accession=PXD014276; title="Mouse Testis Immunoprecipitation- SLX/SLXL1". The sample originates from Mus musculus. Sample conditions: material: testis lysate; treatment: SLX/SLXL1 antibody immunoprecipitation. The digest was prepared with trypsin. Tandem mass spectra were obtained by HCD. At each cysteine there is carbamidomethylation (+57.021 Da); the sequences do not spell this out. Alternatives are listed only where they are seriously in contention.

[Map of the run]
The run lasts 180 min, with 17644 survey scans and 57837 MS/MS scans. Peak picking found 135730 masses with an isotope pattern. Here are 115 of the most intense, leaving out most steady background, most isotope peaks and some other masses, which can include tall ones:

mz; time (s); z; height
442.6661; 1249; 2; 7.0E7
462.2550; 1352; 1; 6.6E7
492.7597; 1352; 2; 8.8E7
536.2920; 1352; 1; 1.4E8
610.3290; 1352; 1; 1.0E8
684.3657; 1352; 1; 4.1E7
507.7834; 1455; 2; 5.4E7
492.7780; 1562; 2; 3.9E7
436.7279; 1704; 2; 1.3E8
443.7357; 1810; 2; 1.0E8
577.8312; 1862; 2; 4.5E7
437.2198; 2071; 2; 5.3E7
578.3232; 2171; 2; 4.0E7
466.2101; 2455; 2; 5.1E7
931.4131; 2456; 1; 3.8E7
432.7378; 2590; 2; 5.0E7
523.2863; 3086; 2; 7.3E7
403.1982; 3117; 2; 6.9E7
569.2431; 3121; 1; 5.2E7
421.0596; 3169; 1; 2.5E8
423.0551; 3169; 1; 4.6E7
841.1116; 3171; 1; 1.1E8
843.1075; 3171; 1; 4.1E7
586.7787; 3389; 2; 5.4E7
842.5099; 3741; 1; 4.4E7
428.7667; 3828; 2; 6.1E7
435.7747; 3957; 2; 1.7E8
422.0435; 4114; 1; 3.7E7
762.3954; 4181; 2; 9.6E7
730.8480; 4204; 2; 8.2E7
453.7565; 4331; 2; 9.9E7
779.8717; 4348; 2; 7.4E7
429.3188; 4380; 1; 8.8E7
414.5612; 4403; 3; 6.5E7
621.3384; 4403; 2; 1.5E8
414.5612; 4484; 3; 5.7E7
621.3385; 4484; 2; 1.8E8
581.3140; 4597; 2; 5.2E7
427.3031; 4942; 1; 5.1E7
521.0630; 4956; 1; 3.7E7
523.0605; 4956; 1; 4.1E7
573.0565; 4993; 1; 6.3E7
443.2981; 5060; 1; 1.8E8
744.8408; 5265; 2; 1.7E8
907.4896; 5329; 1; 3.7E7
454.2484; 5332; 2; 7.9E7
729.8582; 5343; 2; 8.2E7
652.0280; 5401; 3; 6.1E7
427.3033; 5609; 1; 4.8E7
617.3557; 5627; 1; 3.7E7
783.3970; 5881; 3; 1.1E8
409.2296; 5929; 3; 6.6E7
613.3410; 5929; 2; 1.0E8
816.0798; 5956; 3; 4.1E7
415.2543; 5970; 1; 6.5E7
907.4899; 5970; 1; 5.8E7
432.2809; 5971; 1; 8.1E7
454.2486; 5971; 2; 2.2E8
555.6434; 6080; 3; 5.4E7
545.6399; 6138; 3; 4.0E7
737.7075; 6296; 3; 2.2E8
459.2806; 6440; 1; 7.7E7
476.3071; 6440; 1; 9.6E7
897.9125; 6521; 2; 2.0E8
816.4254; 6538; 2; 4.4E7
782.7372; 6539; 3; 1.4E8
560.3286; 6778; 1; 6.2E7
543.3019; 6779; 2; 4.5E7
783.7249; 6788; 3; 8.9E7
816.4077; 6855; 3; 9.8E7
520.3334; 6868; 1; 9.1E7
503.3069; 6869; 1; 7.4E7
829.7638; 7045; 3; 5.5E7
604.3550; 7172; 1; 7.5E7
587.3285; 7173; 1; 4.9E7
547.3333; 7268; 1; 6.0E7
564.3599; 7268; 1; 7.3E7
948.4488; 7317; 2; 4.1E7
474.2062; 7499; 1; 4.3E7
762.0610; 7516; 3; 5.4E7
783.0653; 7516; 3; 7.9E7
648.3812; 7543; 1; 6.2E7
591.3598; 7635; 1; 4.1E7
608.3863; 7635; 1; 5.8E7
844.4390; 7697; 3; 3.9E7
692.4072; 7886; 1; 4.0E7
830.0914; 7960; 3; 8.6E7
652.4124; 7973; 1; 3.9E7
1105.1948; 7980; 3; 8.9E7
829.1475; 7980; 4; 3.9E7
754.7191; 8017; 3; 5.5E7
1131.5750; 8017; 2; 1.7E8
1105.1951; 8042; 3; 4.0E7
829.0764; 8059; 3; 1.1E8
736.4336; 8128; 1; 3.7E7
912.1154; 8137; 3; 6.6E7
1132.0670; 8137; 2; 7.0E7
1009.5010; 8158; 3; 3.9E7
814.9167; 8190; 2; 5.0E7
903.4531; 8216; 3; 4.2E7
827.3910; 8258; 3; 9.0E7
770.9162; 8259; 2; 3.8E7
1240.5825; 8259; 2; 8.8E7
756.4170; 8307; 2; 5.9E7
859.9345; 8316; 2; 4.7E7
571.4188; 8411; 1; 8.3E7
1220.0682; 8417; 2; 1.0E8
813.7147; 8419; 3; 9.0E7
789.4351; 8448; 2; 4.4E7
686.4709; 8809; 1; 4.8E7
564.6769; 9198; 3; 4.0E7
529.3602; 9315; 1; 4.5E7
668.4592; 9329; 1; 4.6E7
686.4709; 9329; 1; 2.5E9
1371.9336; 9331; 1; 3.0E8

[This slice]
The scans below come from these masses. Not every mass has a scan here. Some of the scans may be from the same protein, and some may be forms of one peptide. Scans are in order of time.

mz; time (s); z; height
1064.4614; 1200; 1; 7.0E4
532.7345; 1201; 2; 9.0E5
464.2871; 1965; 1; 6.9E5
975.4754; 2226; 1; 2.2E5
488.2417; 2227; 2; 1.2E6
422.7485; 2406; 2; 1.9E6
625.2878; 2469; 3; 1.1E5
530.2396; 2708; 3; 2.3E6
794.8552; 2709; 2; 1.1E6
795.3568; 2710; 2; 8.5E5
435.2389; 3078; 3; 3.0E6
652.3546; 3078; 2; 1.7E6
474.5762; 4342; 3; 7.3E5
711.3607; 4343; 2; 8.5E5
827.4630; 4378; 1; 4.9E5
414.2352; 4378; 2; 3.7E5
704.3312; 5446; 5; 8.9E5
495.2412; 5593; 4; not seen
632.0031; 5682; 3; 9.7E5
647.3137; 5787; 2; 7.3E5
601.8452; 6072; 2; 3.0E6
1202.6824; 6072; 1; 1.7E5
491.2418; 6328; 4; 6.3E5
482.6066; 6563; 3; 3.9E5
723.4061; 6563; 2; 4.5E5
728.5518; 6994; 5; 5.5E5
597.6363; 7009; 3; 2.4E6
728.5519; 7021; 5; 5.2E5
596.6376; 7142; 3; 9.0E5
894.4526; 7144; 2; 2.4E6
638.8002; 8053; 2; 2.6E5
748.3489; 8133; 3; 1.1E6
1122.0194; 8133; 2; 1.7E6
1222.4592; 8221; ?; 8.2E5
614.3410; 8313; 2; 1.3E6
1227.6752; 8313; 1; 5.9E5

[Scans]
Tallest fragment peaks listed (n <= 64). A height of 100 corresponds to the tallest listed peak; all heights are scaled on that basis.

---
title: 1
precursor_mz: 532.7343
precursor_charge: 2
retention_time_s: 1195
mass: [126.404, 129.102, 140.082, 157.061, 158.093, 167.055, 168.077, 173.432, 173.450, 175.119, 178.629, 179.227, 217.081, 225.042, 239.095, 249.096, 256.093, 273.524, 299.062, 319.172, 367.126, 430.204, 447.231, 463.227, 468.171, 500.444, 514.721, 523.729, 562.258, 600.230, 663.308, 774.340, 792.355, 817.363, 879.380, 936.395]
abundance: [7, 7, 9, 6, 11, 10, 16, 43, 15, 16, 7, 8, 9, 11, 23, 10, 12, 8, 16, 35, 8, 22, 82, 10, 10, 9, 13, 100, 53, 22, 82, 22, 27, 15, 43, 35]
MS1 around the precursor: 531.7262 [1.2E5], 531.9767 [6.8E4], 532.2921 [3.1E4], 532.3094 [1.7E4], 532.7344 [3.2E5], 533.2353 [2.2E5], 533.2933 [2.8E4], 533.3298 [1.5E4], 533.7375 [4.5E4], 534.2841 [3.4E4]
Peak assignments: 175.119 y1 | 319.172 y3 | 447.231 y4 | 562.258 y5 | 663.308 y6 | 792.355 y7 | 879.380 y8 | 936.395 y9 | 430.204 y4-NH3 | 774.340 y7-H2O | 168.077 b2-H2O | 256.093 b3-NH3 | 600.230 b6-H2O | 158.093 a2 | 523.729 precursor-H2O²⁺ | 217.081 internal SE
First choice: QGSETDQGSR
ID confidence: 99%

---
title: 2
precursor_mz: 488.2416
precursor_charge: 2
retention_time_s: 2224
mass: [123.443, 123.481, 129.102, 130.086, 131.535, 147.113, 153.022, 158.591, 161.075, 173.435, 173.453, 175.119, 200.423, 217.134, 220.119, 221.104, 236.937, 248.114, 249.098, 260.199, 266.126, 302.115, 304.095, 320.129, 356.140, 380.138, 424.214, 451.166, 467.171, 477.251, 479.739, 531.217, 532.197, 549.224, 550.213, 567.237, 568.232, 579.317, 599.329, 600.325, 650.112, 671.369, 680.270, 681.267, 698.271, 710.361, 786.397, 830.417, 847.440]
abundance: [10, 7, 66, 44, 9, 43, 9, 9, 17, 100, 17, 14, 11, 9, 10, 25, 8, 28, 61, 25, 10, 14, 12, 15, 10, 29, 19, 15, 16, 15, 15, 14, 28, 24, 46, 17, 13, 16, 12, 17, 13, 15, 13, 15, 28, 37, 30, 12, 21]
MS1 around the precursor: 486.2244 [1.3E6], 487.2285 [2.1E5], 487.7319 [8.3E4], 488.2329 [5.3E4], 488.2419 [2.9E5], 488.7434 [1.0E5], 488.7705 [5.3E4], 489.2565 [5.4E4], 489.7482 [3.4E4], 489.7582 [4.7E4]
Peak assignments: 147.113 y1 | 260.199 y2 | 579.317 y5 | 710.361 y6 | 424.214 y7²⁺ | 266.126 b2 | 129.102 y1-H2O | 130.086 y1-NH3 | 248.114 b2-H2O | 249.098 b2-NH3 | 380.138 b3-NH3 | 467.171 b4-NH3 | 567.237 b5-H2O | 698.271 b6-H2O | 320.129 internal MST | 356.140 internal HMS
First choice: QHMSTMIK
ID confidence: 98%

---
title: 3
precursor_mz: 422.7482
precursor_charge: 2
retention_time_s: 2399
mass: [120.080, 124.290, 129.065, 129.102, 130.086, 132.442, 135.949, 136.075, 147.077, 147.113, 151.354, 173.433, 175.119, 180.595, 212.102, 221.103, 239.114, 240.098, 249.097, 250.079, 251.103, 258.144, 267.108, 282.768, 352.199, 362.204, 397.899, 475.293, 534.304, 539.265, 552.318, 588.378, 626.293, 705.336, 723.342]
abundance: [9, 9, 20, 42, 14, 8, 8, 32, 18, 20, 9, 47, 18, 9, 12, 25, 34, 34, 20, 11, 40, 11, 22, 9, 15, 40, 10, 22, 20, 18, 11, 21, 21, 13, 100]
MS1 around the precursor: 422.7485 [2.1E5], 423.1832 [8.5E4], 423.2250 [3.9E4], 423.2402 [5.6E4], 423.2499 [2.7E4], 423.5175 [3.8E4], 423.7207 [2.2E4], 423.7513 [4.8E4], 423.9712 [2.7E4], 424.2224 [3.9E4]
Peak assignments: 147.113 y1 | 362.204 y3 | 475.293 y4 | 588.378 y5 | 129.102 y1-H2O | 130.086 y1-NH3 | 258.144 y2-NH3 | 239.114 b2-H2O | 240.098 b2-NH3 | 352.199 b3-H2O | 552.318 b5-H2O
First choice: QQLLSQK
ID confidence: 98%

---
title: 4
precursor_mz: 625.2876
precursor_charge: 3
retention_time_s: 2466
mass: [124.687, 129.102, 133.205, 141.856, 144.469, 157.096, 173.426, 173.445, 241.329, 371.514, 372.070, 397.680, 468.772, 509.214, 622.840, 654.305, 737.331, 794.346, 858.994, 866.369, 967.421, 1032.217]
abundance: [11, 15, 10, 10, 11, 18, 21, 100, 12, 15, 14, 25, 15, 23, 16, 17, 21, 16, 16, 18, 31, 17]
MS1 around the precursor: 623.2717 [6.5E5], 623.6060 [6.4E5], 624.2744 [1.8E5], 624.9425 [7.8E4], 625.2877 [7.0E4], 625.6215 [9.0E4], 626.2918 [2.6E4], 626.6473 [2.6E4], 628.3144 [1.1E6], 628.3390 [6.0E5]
Peak assignments: 509.214 y4 | 737.331 y6 | 866.369 y7 | 967.421 y8 | 794.346 b6 | 397.680 b6²⁺
First choice: ERHNQELTEEVCSSR
ID confidence: 90%

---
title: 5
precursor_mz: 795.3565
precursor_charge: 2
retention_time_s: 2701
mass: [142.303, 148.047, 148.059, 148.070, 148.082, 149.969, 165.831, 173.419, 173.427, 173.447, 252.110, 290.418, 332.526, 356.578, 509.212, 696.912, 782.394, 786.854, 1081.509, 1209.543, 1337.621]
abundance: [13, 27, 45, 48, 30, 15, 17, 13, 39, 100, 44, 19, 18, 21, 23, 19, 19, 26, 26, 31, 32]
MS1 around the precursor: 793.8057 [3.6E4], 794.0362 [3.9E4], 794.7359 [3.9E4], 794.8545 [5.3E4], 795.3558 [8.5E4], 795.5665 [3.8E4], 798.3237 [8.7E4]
Peak assignments: 1209.543 y10 | 1337.621 y11 | 252.110 b2 | 509.212 b4
First choice: HNQELTEEVCSSR picked at isotope +1
ID confidence: 85%

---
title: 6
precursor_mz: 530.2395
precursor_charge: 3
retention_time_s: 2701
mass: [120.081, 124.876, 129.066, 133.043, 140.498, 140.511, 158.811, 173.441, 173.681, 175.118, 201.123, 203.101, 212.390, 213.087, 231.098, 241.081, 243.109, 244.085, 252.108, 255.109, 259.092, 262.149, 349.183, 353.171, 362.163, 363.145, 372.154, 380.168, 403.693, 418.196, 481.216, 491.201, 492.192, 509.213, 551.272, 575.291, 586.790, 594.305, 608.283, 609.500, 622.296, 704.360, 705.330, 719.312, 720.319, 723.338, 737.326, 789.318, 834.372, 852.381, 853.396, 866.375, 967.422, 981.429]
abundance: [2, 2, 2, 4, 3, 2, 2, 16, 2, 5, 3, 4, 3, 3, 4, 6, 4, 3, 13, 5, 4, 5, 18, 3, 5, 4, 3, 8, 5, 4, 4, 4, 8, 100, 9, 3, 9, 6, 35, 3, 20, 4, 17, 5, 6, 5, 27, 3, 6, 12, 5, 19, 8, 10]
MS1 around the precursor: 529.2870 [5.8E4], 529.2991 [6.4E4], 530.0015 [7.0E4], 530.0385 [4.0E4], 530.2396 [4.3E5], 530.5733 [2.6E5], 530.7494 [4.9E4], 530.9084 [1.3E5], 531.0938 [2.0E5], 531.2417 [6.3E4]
Relative to scan 4, the neutral mass is about 285.14 Da lighter. The peaks in common include scan 4's y6, y7 and y8. Shifted by that mass, divided by the ion's charge: scan 4's b6 to 509.213 (b4 here), b6²⁺ to 255.109 (b4²⁺ here).
Peak assignments: 175.118 y1 | 262.149 y2 | 349.183 y3 | 608.283 y5 | 737.326 y6 | 866.375 y7 | 967.422 y8 | 252.108 b2 | 380.168 b3 | 509.213 b4 | 255.109 b4²⁺ | 622.296 b5 | 723.338 b6 | 852.381 b7 | 981.429 b8 | 719.312 y6-H2O | 362.163 b3-H2O | 363.145 b3-NH3 | 491.201 b4-H2O | 492.192 b4-NH3 | 705.330 b6-H2O | 353.171 b6-H2O²⁺ | 834.372 b7-H2O | 481.216 a4 | 203.101 internal TE-CO | 213.087 internal TE-H2O | 231.098 internal TE | 241.081 internal EE-H2O | 243.109 internal NQ | 259.092 internal EE | 372.154 internal NQE | 133.043 imm C(cam)
First choice: HNQELTEEVCSSR
ID confidence: 99%

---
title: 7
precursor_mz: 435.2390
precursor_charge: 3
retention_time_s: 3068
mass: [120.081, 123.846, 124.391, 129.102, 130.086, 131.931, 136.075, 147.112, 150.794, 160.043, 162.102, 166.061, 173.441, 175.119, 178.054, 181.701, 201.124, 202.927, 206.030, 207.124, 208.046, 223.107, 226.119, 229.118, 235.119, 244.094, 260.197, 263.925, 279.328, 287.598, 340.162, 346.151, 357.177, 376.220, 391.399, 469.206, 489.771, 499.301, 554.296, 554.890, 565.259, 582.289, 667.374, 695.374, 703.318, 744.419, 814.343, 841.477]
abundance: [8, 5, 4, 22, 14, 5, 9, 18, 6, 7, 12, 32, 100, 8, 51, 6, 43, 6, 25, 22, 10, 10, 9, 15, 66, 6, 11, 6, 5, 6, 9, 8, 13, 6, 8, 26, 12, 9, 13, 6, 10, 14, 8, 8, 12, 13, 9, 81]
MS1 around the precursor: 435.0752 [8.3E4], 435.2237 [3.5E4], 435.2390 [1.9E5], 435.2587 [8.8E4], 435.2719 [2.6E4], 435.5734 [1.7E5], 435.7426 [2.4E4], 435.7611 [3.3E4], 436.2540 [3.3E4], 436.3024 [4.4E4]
Peak assignments: 147.112 y1 | 260.197 y2 | 744.419 y6 | 841.477 y7 | 489.771 y8²⁺ | 229.118 b2 | 129.102 y1-H2O | 130.086 y1-NH3 | 201.124 a2 | 340.162 internal PQN | 357.177 internal NEL | 469.206 internal PQNE | 582.289 internal PQNEL | 695.374 internal PQNELL | 703.318 internal PHPQNE
First choice: VEPHPQNELLK
ID confidence: 99%

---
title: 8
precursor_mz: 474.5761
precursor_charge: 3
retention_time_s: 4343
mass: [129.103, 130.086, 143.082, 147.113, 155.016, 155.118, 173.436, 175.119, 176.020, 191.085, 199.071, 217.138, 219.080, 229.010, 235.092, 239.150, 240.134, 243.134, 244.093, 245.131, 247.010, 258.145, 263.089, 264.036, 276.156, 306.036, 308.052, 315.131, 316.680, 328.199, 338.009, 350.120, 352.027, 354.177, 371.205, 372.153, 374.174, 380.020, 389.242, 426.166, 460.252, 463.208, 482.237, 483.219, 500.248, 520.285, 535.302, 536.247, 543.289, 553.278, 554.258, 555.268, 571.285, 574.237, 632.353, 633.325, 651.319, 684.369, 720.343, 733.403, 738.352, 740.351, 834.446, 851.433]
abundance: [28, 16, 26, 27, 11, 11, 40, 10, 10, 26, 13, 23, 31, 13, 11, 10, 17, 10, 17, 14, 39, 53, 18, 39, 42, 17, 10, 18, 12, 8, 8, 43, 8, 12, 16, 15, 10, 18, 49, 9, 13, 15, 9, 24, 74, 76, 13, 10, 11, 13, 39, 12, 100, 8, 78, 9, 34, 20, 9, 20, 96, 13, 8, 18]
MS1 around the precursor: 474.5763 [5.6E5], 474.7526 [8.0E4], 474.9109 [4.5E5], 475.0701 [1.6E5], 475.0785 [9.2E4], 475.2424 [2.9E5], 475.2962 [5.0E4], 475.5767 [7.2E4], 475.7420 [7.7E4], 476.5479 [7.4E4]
Peak assignments: 147.113 y1 | 276.156 y2 | 389.242 y3 | 520.285 y4 | 651.319 y5 | 738.352 y6 | 851.433 y7 | 371.205 b3 | 500.248 b4 | 571.285 b5 | 684.369 b6 | 129.103 y1-H2O | 130.086 y1-NH3 | 258.145 y2-H2O | 720.343 y6-H2O | 239.150 b2-H2O | 240.134 b2-NH3 | 354.177 b3-NH3 | 482.237 b4-H2O | 483.219 b4-NH3 | 553.278 b5-H2O | 554.258 b5-NH3 | 543.289 a5 | 191.085 internal SM-CO | 217.138 internal ML-CO | 219.080 internal SM | 235.092 internal MM-CO | 243.134 internal LE | 244.093 internal NE | 245.131 internal ML | 263.089 internal MM | 315.131 internal NEA | 350.120 internal SMM | 372.153 internal QNE | 374.174 internal MLE | 463.208 internal LSMM
First choice: KQNEALSMMLEK
ID confidence: 99%

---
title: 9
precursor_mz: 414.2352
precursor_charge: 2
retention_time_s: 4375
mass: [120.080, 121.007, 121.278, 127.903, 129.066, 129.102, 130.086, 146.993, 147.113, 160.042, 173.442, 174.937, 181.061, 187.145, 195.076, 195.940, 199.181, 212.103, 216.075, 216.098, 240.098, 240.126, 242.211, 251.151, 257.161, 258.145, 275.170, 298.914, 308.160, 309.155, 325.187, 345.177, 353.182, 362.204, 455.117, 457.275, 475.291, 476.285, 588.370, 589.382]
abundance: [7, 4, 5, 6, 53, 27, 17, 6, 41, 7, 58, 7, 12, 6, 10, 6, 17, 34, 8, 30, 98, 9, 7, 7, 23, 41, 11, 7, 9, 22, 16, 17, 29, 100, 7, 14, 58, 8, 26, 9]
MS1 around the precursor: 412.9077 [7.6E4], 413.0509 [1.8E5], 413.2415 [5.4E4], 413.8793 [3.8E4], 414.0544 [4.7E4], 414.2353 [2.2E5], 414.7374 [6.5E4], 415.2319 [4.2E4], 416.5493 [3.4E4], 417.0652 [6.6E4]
Against scan 3, this peptide measures about 17.03 Da lighter. Recurring here: that scan's y1, y3, y4 and y5.
Peak assignments: 147.113 y1 | 275.170 y2 | 362.204 y3 | 475.291 y4 | 588.370 y5 | 240.098 b2 | 353.182 b3 | 129.102 y1-H2O | 130.086 y1-NH3 | 257.161 y2-H2O | 258.145 y2-NH3 | 345.177 y3-NH3 | 457.275 y4-H2O | 212.103 a2 | 325.187 a3 | 216.098 internal SQ
First choice: [Gln->pyro-Glu]-QQLLSQK
ID confidence: 99%

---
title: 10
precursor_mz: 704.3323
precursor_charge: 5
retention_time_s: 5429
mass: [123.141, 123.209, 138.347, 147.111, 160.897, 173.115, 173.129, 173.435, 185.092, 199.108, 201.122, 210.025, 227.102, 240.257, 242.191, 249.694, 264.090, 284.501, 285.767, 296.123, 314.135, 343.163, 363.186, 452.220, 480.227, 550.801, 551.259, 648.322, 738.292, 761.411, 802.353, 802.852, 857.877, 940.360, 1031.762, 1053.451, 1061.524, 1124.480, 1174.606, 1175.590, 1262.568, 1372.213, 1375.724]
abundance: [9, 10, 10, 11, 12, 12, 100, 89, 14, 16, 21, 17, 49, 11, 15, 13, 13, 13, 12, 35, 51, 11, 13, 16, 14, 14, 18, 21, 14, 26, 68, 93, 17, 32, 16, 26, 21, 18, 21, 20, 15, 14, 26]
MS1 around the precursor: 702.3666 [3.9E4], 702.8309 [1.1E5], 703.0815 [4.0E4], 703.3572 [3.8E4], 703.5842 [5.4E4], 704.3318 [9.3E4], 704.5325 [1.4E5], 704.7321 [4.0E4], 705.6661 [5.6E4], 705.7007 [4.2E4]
Peak assignments: 147.111 y1 | 363.186 y3 | 738.292 y6 | 940.360 y8 | 1053.451 y9 | 1124.480 y10 | 802.353 y15²⁺ | 201.122 b2 | 857.877 y16-H2O²⁺ | 173.129 a2 | 296.123 internal PES-H2O | 314.135 internal PES | 343.163 internal PSAS | 551.259 internal PSASHA | 648.322 internal PYHHL | 761.411 internal PYHHLL | 802.852 y15²⁺ 13C
First choice: TVEGNLPYHHLLPESPEPSASHALSDDEMSEK picked at isotope +1
ID confidence: 90%

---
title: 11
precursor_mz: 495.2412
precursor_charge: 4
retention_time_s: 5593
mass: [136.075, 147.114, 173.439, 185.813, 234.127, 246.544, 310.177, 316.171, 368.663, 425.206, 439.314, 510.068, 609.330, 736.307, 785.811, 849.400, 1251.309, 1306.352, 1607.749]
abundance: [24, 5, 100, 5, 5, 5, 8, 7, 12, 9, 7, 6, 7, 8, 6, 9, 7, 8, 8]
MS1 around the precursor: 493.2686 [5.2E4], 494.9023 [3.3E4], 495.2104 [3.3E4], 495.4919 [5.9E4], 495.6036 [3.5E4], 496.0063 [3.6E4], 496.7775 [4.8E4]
Peak assignments: 147.114 y1 | 310.177 y2 | 609.330 y5 | 736.307 b7 | 368.663 b7²⁺ | 849.400 b8 | 425.206 b8²⁺ | 136.075 imm Y
First choice: SGHHM[Oxidation]LGLIEDYDALYK
ID confidence: 90%

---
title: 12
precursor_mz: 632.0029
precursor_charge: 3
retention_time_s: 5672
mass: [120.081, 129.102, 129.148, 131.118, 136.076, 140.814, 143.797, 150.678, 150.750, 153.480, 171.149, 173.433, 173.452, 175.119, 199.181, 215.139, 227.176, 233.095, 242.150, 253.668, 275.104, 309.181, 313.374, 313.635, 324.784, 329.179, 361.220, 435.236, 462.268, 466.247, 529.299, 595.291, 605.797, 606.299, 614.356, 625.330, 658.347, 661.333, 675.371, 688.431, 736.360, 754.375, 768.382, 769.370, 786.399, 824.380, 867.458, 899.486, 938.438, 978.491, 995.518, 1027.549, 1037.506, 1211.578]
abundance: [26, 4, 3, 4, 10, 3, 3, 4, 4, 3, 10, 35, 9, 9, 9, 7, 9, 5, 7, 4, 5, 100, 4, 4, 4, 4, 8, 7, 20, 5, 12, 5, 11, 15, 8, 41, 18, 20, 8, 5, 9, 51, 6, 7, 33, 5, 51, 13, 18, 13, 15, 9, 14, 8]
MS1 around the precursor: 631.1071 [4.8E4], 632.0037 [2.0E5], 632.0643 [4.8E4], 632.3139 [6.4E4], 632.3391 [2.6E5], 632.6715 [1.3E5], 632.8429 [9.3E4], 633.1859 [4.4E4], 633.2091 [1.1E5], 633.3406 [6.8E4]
Peak assignments: 175.119 y1 | 361.220 y3 | 462.268 y4 | 625.330 y5 | 754.375 y6 | 867.458 y7 | 995.518 y8 | 329.179 b3 | 529.299 b5 | 658.347 b6 | 786.399 b7 | 899.486 b8 | 1027.549 b9 | 736.360 y6-H2O | 978.491 y8-NH3 | 769.370 b7-NH3 | 242.150 internal QL | 136.076 imm Y
First choice: KAESLEQLQLEYTSVR
ID confidence: 99%
Likely co-fragmented peptide: LLVNYPEPYR/2 at m/z 632.34, with 227.176 b2 | 435.236 y3 | 661.333 y5 | 938.438 y7 | 1037.506 y8

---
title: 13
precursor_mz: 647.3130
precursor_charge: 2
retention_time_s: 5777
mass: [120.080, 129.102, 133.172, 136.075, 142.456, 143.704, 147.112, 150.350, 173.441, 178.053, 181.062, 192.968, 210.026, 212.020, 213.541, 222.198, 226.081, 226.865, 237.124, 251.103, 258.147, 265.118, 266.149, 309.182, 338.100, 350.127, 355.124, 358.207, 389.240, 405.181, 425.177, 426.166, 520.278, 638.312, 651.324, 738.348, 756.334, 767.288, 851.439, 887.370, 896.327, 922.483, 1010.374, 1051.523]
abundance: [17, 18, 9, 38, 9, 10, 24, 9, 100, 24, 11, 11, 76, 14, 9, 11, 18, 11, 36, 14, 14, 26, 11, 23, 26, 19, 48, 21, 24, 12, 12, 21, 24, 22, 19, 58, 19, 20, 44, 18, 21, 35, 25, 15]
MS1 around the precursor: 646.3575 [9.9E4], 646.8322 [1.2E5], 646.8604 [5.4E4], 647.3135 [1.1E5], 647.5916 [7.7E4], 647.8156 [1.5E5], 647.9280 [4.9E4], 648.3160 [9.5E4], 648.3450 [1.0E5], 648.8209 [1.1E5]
Relative to scan 8, this peptide measures about 128.10 Da lighter. The peaks in common include scan 8's y1, y3, y4, y5, y6 and y7.
Peak assignments: 147.112 y1 | 389.240 y3 | 520.278 y4 | 651.324 y5 | 738.348 y6 | 851.439 y7 | 922.483 y8 | 1051.523 y9 | 129.102 y1-H2O | 258.147 y2-H2O | 226.081 b2-NH3 | 355.124 b3-NH3 | 425.177 b4-H2O | 426.166 b4-NH3 | 756.334 b7-H2O | 887.370 b8-H2O | 638.312 precursor-H2O²⁺
First choice: QNEALSMMLEK
ID confidence: 99%

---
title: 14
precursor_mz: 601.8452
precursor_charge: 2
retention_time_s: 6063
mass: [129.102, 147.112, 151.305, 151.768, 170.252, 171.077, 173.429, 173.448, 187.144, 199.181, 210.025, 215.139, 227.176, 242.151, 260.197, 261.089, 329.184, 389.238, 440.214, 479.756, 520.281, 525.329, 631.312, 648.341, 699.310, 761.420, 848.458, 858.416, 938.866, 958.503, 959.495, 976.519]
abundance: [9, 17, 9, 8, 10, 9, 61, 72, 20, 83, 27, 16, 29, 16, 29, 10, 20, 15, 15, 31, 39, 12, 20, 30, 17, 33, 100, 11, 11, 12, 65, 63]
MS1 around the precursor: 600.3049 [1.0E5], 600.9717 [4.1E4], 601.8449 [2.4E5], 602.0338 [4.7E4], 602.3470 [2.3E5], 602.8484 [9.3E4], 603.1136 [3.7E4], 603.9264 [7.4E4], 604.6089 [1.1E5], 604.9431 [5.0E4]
Peak assignments: 147.112 y1 | 260.197 y2 | 389.238 y3 | 520.281 y4 | 648.341 y5 | 761.420 y6 | 848.458 y7 | 976.519 y8 | 227.176 b2 | 129.102 y1-H2O | 631.312 y5-NH3 | 958.503 y8-H2O | 959.495 y8-NH3 | 479.756 y8-H2O²⁺ | 199.181 a2 | 242.151 internal LQ | 261.089 internal ME | 329.184 internal LQS
First choice: LLQSLQMELK
ID confidence: 99%

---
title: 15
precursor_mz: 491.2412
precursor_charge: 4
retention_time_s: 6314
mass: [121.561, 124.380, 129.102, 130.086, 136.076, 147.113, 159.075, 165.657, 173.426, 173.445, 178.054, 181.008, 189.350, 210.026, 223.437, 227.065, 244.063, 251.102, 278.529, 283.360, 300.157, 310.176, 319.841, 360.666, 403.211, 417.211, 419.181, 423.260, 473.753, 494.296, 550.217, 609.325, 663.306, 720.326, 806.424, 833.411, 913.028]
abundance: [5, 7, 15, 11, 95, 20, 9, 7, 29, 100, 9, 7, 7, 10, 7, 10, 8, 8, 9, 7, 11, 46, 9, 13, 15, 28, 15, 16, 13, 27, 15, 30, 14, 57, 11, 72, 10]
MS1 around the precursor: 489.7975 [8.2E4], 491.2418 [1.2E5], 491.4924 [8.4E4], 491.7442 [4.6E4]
Against scan 11, the neutral mass is about 16.00 Da lighter. The peaks in common include scan 11's y1, y2 and y5. Moved by the same mass, divided by the ion's charge: that scan's b7²⁺ to 360.666, b8 to 833.411, b8²⁺ to 417.211.
Peak assignments: 147.113 y1 | 310.176 y2 | 423.260 y3 | 494.296 y4 | 609.325 y5 | 419.181 b4 | 550.217 b5 | 663.306 b6 | 720.326 b7 | 360.666 b7²⁺ | 833.411 b8 | 417.211 b8²⁺ | 473.753 b9²⁺ | 129.102 y1-H2O | 130.086 y1-NH3 | 300.157 internal DAL | 136.076 imm Y
First choice: SGHHMLGLIEDYDALYK
ID confidence: 99%

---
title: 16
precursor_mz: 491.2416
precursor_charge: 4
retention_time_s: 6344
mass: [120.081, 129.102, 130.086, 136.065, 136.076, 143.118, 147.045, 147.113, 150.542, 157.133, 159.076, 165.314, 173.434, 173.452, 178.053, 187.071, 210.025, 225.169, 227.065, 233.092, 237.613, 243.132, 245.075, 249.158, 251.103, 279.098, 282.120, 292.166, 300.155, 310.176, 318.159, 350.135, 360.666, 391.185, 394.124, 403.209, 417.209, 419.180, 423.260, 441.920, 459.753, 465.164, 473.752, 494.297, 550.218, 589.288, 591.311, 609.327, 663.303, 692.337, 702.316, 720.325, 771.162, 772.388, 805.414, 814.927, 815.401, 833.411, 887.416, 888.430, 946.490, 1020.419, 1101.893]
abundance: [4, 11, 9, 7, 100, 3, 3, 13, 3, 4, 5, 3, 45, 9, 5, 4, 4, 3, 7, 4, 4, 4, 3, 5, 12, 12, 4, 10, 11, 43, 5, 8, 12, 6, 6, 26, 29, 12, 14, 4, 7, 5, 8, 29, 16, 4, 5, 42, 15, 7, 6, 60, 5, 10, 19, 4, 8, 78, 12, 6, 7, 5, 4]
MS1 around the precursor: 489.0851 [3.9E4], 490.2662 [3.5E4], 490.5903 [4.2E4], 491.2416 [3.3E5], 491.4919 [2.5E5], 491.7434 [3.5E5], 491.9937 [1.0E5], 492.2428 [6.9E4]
Same precursor as scan 15. The peaks in common include that scan's b8, b8²⁺, b9²⁺, y1, y2, y3, y4 and y5.
Peak assignments: 147.113 y1 | 310.176 y2 | 423.260 y3 | 494.297 y4 | 609.327 y5 | 772.388 y6 | 887.416 y7 | 282.120 b3 | 419.180 b4 | 550.218 b5 | 663.303 b6 | 720.325 b7 | 360.666 b7²⁺ | 833.411 b8 | 417.209 b8²⁺ | 946.490 b9 | 473.752 b9²⁺ | 129.102 y1-H2O | 130.086 y1-NH3 | 292.166 y2-H2O | 591.311 y5-H2O | 702.316 b7-H2O | 815.401 b8-H2O | 391.185 a4 | 805.414 a8 | 159.076 internal DA-CO | 187.071 internal DA | 227.065 internal ED-H2O | 243.132 internal IE | 245.075 internal ED | 251.103 internal DY-CO | 279.098 internal DY | 300.155 internal DAL | 350.135 internal YDA | 394.124 internal DYD | 465.164 internal DYDA | 136.076 imm Y
First choice: SGHHMLGLIEDYDALYK
ID confidence: 99%

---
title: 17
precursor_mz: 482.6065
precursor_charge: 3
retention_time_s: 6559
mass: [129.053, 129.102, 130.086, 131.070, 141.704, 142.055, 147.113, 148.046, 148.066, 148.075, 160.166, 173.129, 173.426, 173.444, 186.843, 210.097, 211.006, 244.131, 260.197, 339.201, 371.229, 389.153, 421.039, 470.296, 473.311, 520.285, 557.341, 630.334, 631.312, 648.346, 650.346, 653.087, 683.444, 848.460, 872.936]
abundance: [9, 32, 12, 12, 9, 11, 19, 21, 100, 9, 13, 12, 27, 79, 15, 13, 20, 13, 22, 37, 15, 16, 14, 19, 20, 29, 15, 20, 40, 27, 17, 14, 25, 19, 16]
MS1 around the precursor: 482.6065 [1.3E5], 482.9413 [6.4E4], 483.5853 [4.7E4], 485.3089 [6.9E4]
Compared with scan 14, the neutral mass is about 243.12 Da heavier. Shared peaks include scan 14's y1, y2, y4, y5 and y7. Shifted by that mass: scan 14's b2 to 470.296 (b4 here).
Peak assignments: 147.113 y1 | 260.197 y2 | 520.285 y4 | 648.346 y5 | 848.460 y7 | 244.131 b2 | 470.296 b4 | 650.346 b11²⁺ | 129.102 y1-H2O | 130.086 y1-NH3 | 371.229 y3-H2O | 630.334 y5-H2O | 631.312 y5-NH3 | 339.201 b3-H2O | 389.153 internal QME
First choice: DKLLQSLQMELK
ID confidence: 99%

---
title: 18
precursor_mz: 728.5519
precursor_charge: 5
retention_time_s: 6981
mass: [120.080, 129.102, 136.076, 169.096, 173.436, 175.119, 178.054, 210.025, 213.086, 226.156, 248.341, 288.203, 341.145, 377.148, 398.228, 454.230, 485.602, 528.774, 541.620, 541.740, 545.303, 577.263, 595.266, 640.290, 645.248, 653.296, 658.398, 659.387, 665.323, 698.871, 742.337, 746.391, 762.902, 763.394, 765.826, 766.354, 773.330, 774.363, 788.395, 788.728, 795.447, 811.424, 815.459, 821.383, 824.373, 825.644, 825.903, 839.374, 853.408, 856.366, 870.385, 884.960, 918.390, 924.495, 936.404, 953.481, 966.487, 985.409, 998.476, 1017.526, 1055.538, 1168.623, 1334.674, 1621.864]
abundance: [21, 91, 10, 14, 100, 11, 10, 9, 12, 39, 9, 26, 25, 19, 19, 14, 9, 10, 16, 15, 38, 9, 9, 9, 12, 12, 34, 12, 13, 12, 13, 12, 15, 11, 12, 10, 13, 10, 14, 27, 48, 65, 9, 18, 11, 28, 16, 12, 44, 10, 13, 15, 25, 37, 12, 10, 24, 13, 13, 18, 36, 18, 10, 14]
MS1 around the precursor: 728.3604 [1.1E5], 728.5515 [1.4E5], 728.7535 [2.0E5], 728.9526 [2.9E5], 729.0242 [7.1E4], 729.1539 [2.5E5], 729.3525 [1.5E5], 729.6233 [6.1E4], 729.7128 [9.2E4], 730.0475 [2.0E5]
Peak assignments: 175.119 y1 | 288.203 y2 | 545.303 y4 | 658.398 y5 | 795.447 y6 | 398.228 y6²⁺ | 924.495 y7 | 1055.538 y8 | 1168.623 y9 | 698.871 y11²⁺ | 762.902 y12²⁺ | 1621.864 y13 | 811.424 y13²⁺ | 884.960 y14²⁺ | 953.481 y15²⁺ | 788.395 y20³⁺ | 213.086 b2 | 640.290 b6 | 856.366 b8 | 985.409 b9 | 824.373 b22³⁺ | 454.230 y7-NH3²⁺ | 341.145 internal PQD | 595.266 internal PAMASH | 120.080 imm F | 136.076 imm Y | 788.728 y20³⁺ 13C
First choice: DPKPDSDTEKYPAMASHFPQDLLMEHIQEIR
ID confidence: 99%

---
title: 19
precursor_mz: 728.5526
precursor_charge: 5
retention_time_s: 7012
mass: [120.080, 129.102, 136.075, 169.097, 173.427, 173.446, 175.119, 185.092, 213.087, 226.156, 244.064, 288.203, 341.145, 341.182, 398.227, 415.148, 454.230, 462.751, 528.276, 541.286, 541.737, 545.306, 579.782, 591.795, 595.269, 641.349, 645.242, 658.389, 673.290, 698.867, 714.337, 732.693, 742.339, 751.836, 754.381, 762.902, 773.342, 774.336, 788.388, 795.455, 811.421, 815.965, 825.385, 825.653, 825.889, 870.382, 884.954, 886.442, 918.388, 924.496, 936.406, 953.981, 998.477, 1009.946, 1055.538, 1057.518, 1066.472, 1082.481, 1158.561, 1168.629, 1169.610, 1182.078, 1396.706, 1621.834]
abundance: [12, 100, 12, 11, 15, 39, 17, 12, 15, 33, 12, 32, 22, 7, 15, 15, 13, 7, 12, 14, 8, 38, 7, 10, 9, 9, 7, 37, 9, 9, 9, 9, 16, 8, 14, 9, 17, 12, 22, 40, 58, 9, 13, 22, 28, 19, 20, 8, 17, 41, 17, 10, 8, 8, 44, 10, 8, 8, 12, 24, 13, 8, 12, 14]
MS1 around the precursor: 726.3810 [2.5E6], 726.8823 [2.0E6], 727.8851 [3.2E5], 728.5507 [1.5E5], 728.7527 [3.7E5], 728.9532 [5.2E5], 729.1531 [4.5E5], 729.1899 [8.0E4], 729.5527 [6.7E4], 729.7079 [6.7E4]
The same precursor as scan 18. Recurring here: that scan's y8, y9, y11²⁺, y12²⁺, y13, y13²⁺, y14²⁺ and y20³⁺.
Peak assignments: 175.119 y1 | 288.203 y2 | 545.306 y4 | 658.389 y5 | 795.455 y6 | 398.227 y6²⁺ | 924.496 y7 | 462.751 y7²⁺ | 1055.538 y8 | 528.276 y8²⁺ | 1168.629 y9 | 641.349 y10²⁺ | 1396.706 y11 | 698.867 y11²⁺ | 762.902 y12²⁺ | 1621.834 y13 | 811.421 y13²⁺ | 541.286 y13³⁺ | 884.954 y14²⁺ | 1182.078 y20²⁺ | 788.388 y20³⁺ | 213.087 b2 | 341.182 b3 | 673.290 b18³⁺ | 454.230 y7-NH3²⁺ | 754.381 y12-NH3²⁺ | 185.092 a2 | 169.097 internal PA | 226.156 internal PK | 341.145 internal PQD | 415.148 internal PDSD | 595.269 internal PAMASH | 645.242 internal PDSDTE | 120.080 imm F | 136.075 imm Y
First choice: DPKPDSDTEKYPAMASHFPQDLLMEHIQEIR
ID confidence: 99%

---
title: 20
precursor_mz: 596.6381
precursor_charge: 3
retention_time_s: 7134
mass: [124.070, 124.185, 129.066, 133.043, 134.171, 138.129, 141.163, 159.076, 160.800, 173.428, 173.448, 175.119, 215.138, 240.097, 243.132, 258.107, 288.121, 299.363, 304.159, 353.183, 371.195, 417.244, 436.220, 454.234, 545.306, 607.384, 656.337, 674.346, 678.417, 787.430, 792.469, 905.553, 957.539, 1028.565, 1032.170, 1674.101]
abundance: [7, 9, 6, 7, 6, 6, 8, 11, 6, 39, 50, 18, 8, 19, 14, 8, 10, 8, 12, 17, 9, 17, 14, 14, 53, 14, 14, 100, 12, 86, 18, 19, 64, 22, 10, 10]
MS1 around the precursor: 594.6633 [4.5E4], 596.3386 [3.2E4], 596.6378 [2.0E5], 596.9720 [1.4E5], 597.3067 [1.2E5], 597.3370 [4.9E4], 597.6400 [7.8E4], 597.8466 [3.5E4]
Peak assignments: 175.119 y1 | 304.159 y2 | 417.244 y3 | 545.306 y4 | 674.346 y5 | 787.430 y6 | 957.539 y8 | 1028.565 y9 | 258.107 b2 | 371.195 b3 | 656.337 y5-H2O | 240.097 b2-H2O | 353.183 b3-H2O | 454.234 b4-H2O | 129.066 internal AG | 215.138 internal LT | 243.132 internal LE | 133.043 imm C(cam)
First choice: EQLTQCAGLLEQLER
ID confidence: 99%

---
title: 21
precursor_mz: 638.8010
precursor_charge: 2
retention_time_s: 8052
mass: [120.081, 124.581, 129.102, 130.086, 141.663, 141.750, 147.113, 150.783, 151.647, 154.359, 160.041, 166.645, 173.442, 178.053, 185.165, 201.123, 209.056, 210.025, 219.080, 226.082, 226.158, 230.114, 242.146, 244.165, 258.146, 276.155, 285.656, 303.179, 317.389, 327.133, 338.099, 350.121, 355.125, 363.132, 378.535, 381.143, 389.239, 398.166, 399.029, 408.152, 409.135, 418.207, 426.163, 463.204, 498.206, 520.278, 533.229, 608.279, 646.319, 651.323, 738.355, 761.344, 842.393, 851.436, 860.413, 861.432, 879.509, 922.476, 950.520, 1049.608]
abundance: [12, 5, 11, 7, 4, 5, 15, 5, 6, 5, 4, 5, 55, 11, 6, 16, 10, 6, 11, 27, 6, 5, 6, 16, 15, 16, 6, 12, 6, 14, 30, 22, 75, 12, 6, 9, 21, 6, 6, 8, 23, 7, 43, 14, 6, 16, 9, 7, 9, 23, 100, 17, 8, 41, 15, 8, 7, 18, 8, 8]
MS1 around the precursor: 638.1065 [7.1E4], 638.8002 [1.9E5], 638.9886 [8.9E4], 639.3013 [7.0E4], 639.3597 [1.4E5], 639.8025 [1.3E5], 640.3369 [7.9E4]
Relative to scan 13, the neutral mass is about 17.02 Da lighter. Recurring here: scan 13's y1, y3, y4, y5, y6, y7 and y8.
Peak assignments: 147.113 y1 | 276.155 y2 | 389.239 y3 | 520.278 y4 | 651.323 y5 | 738.355 y6 | 851.436 y7 | 922.476 y8 | 226.082 b2 | 355.125 b3 | 426.163 b4 | 129.102 y1-H2O | 130.086 y1-NH3 | 258.146 y2-H2O | 209.056 b2-NH3 | 338.099 b3-NH3 | 408.152 b4-H2O | 409.135 b4-NH3 | 327.133 a3 | 398.166 a4 | 201.123 internal LS | 219.080 internal SM | 350.121 internal SMM | 463.204 internal LSMM
First choice: [Gln->pyro-Glu]-QNEALSMMLEK
ID confidence: 99%

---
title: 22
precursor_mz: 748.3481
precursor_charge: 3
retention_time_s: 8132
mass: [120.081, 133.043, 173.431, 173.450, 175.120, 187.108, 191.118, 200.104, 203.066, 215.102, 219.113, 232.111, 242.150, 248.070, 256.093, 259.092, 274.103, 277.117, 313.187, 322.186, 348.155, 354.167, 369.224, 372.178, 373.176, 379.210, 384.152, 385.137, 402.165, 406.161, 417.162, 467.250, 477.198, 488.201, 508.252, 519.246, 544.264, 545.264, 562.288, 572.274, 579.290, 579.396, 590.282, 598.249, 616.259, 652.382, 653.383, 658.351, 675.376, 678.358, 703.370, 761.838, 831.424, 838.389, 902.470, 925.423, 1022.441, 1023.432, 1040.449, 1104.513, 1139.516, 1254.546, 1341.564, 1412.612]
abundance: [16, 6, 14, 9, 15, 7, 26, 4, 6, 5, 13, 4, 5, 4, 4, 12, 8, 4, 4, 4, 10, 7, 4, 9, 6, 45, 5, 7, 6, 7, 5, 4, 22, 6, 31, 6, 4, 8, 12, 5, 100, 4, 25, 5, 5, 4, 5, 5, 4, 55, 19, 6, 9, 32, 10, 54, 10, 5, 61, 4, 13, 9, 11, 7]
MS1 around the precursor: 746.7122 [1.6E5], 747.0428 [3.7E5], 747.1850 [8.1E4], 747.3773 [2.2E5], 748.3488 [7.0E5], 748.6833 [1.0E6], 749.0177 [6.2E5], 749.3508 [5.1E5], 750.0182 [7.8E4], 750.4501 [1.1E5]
Peak assignments: 175.120 y1 | 322.186 y2 | 379.210 y3 | 508.252 y4 | 579.290 y5 | 678.358 y6 | 838.389 y7 | 925.423 y8 | 1040.449 y9 | 1139.516 y10 | 1254.546 y11 | 1341.564 y12 | 1412.612 y13 | 219.113 b2 | 348.155 b3 | 477.198 b4 | 590.282 b5 | 703.370 b6 | 831.424 b7 | 902.470 b8 | 1104.513 b10 | 1022.441 y9-H2O | 1023.432 y9-NH3 | 761.838 y14-H2O²⁺ | 572.274 b5-H2O | 191.118 a2 | 562.288 a5 | 675.376 a6 | 187.108 internal DV-CO | 200.104 internal QA | 203.066 internal SD | 215.102 internal DV | 242.150 internal LQ | 248.070 internal SC | 256.093 internal ASD-H2O | 259.092 internal EE | 274.103 internal ASD | 277.117 internal FE | 313.187 internal LQA | 354.167 internal EEL-H2O | 372.178 internal EEL | 402.165 internal QASD | 406.161 internal FEE | 417.162 internal SDVD | 519.246 internal FEEL | 120.081 imm F | 133.043 imm C(cam)
First choice: AFEELLQASDVDSCVAEGFR
ID confidence: 99%

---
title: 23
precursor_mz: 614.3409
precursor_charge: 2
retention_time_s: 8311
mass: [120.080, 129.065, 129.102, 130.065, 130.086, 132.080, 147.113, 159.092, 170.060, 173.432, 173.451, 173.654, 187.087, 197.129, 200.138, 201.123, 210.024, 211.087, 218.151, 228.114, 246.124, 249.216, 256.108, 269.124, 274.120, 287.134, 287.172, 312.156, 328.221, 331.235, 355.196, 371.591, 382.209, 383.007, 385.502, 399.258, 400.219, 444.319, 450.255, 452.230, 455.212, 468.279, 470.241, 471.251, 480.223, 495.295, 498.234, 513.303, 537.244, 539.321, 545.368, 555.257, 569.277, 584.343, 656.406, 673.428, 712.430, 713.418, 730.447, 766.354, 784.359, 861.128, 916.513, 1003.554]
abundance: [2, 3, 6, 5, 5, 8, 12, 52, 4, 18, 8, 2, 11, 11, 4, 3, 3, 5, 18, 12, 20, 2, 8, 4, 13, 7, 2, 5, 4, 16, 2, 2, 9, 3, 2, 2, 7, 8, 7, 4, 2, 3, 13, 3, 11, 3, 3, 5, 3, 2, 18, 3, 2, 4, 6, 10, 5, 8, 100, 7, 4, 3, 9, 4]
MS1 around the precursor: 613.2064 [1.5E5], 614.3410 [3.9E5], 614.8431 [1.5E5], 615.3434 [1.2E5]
Peak assignments: 147.113 y1 | 218.151 y2 | 331.235 y3 | 444.319 y4 | 545.368 y5 | 673.428 y6 | 730.447 y7 | 1003.554 y9 | 312.156 b3 | 498.234 b4 | 555.257 b5 | 784.359 b7 | 129.102 y1-H2O | 130.086 y1-NH3 | 200.138 y2-H2O | 201.123 y2-NH3 | 656.406 y6-NH3 | 712.430 y7-H2O | 713.418 y7-NH3 | 450.255 y8-NH3²⁺ | 480.223 b4-H2O | 537.244 b5-H2O | 766.354 b7-H2O | 197.129 a2 | 470.241 a4 | 246.124 internal SW-CO | 256.108 internal SW-H2O | 269.124 internal GQT-H2O | 274.120 internal SW | 287.134 internal GQT | 328.221 internal TLL | 399.258 internal TLLA | 400.219 internal GQTL | 159.092 imm W
First choice: [Gln->pyro-Glu]-QISWGQTLLAK
ID confidence: 99%

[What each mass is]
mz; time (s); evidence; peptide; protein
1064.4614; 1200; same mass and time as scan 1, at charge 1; QGSETDQGSR; Cdk5rap2
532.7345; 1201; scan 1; QGSETDQGSR; Cdk5rap2
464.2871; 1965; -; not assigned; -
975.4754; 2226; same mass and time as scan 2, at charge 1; QHMSTMIK; Cdk5rap2
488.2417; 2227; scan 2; QHMSTMIK; Cdk5rap2
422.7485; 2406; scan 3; QQLLSQK; Cdk5rap2
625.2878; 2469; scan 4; ERHNQELTEEVCSSR; Cdk5rap2
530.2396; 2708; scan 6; HNQELTEEVCSSR; Cdk5rap2
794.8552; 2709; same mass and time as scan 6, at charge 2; HNQELTEEVCSSR; Cdk5rap2
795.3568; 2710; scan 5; HNQELTEEVCSSR picked at isotope +1; Cdk5rap2
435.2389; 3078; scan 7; VEPHPQNELLK; Cdk5rap2
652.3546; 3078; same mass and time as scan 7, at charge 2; VEPHPQNELLK; Cdk5rap2
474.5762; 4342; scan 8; KQNEALSMMLEK; Cdk5rap2
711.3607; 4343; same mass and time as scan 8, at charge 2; KQNEALSMMLEK; Cdk5rap2
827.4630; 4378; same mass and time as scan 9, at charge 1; [Gln->pyro-Glu]-QQLLSQK; Cdk5rap2
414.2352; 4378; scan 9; [Gln->pyro-Glu]-QQLLSQK; Cdk5rap2
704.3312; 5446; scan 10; TVEGNLPYHHLLPESPEPSASHALSDDEMSEK picked at isotope +1; Cdk5rap2
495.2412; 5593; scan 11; SGHHM[Oxidation]LGLIEDYDALYK; Cdk5rap2
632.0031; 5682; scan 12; KAESLEQLQLEYTSVR; Cdk5rap2
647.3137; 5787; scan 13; QNEALSMMLEK; Cdk5rap2
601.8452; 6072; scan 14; LLQSLQMELK; Cdk5rap2
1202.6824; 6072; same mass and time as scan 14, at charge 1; LLQSLQMELK; Cdk5rap2
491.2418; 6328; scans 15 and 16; SGHHMLGLIEDYDALYK; Cdk5rap2
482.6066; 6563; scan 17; DKLLQSLQMELK; Cdk5rap2
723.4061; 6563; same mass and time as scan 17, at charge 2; DKLLQSLQMELK; Cdk5rap2
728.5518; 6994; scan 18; DPKPDSDTEKYPAMASHFPQDLLMEHIQEIR; Cdk5rap2
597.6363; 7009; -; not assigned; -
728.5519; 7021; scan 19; DPKPDSDTEKYPAMASHFPQDLLMEHIQEIR; Cdk5rap2
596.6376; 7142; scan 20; EQLTQCAGLLEQLER; Cdk5rap2
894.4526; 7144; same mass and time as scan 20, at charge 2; EQLTQCAGLLEQLER; Cdk5rap2
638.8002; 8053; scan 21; [Gln->pyro-Glu]-QNEALSMMLEK; Cdk5rap2
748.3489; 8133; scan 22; AFEELLQASDVDSCVAEGFR; Cdk5rap2
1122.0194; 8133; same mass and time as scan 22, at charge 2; AFEELLQASDVDSCVAEGFR; Cdk5rap2
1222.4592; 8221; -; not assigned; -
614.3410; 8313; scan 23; [Gln->pyro-Glu]-QISWGQTLLAK; Cdk5rap2
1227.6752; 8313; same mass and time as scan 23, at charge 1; [Gln->pyro-Glu]-QISWGQTLLAK; Cdk5rap2

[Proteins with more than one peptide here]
- Scans 1, 2, 3, 4, 5, 6, 7, 8, 9, 10, 11, 12, 13, 14, 15, 16, 17, 18, 19, 20, 21, 22 and 23: 17 peptides of CDK5 regulatory subunit-associated protein 2 (Cdk5rap2, Q8K389). These scans cover residues 1277-1319, 1329-1339, 1343-1374, 1380-1410, 1433-1442, 1464-1475, 1494-1509, 1523-1537, 1551-1569 and 1652-1679 of its 1822 residues.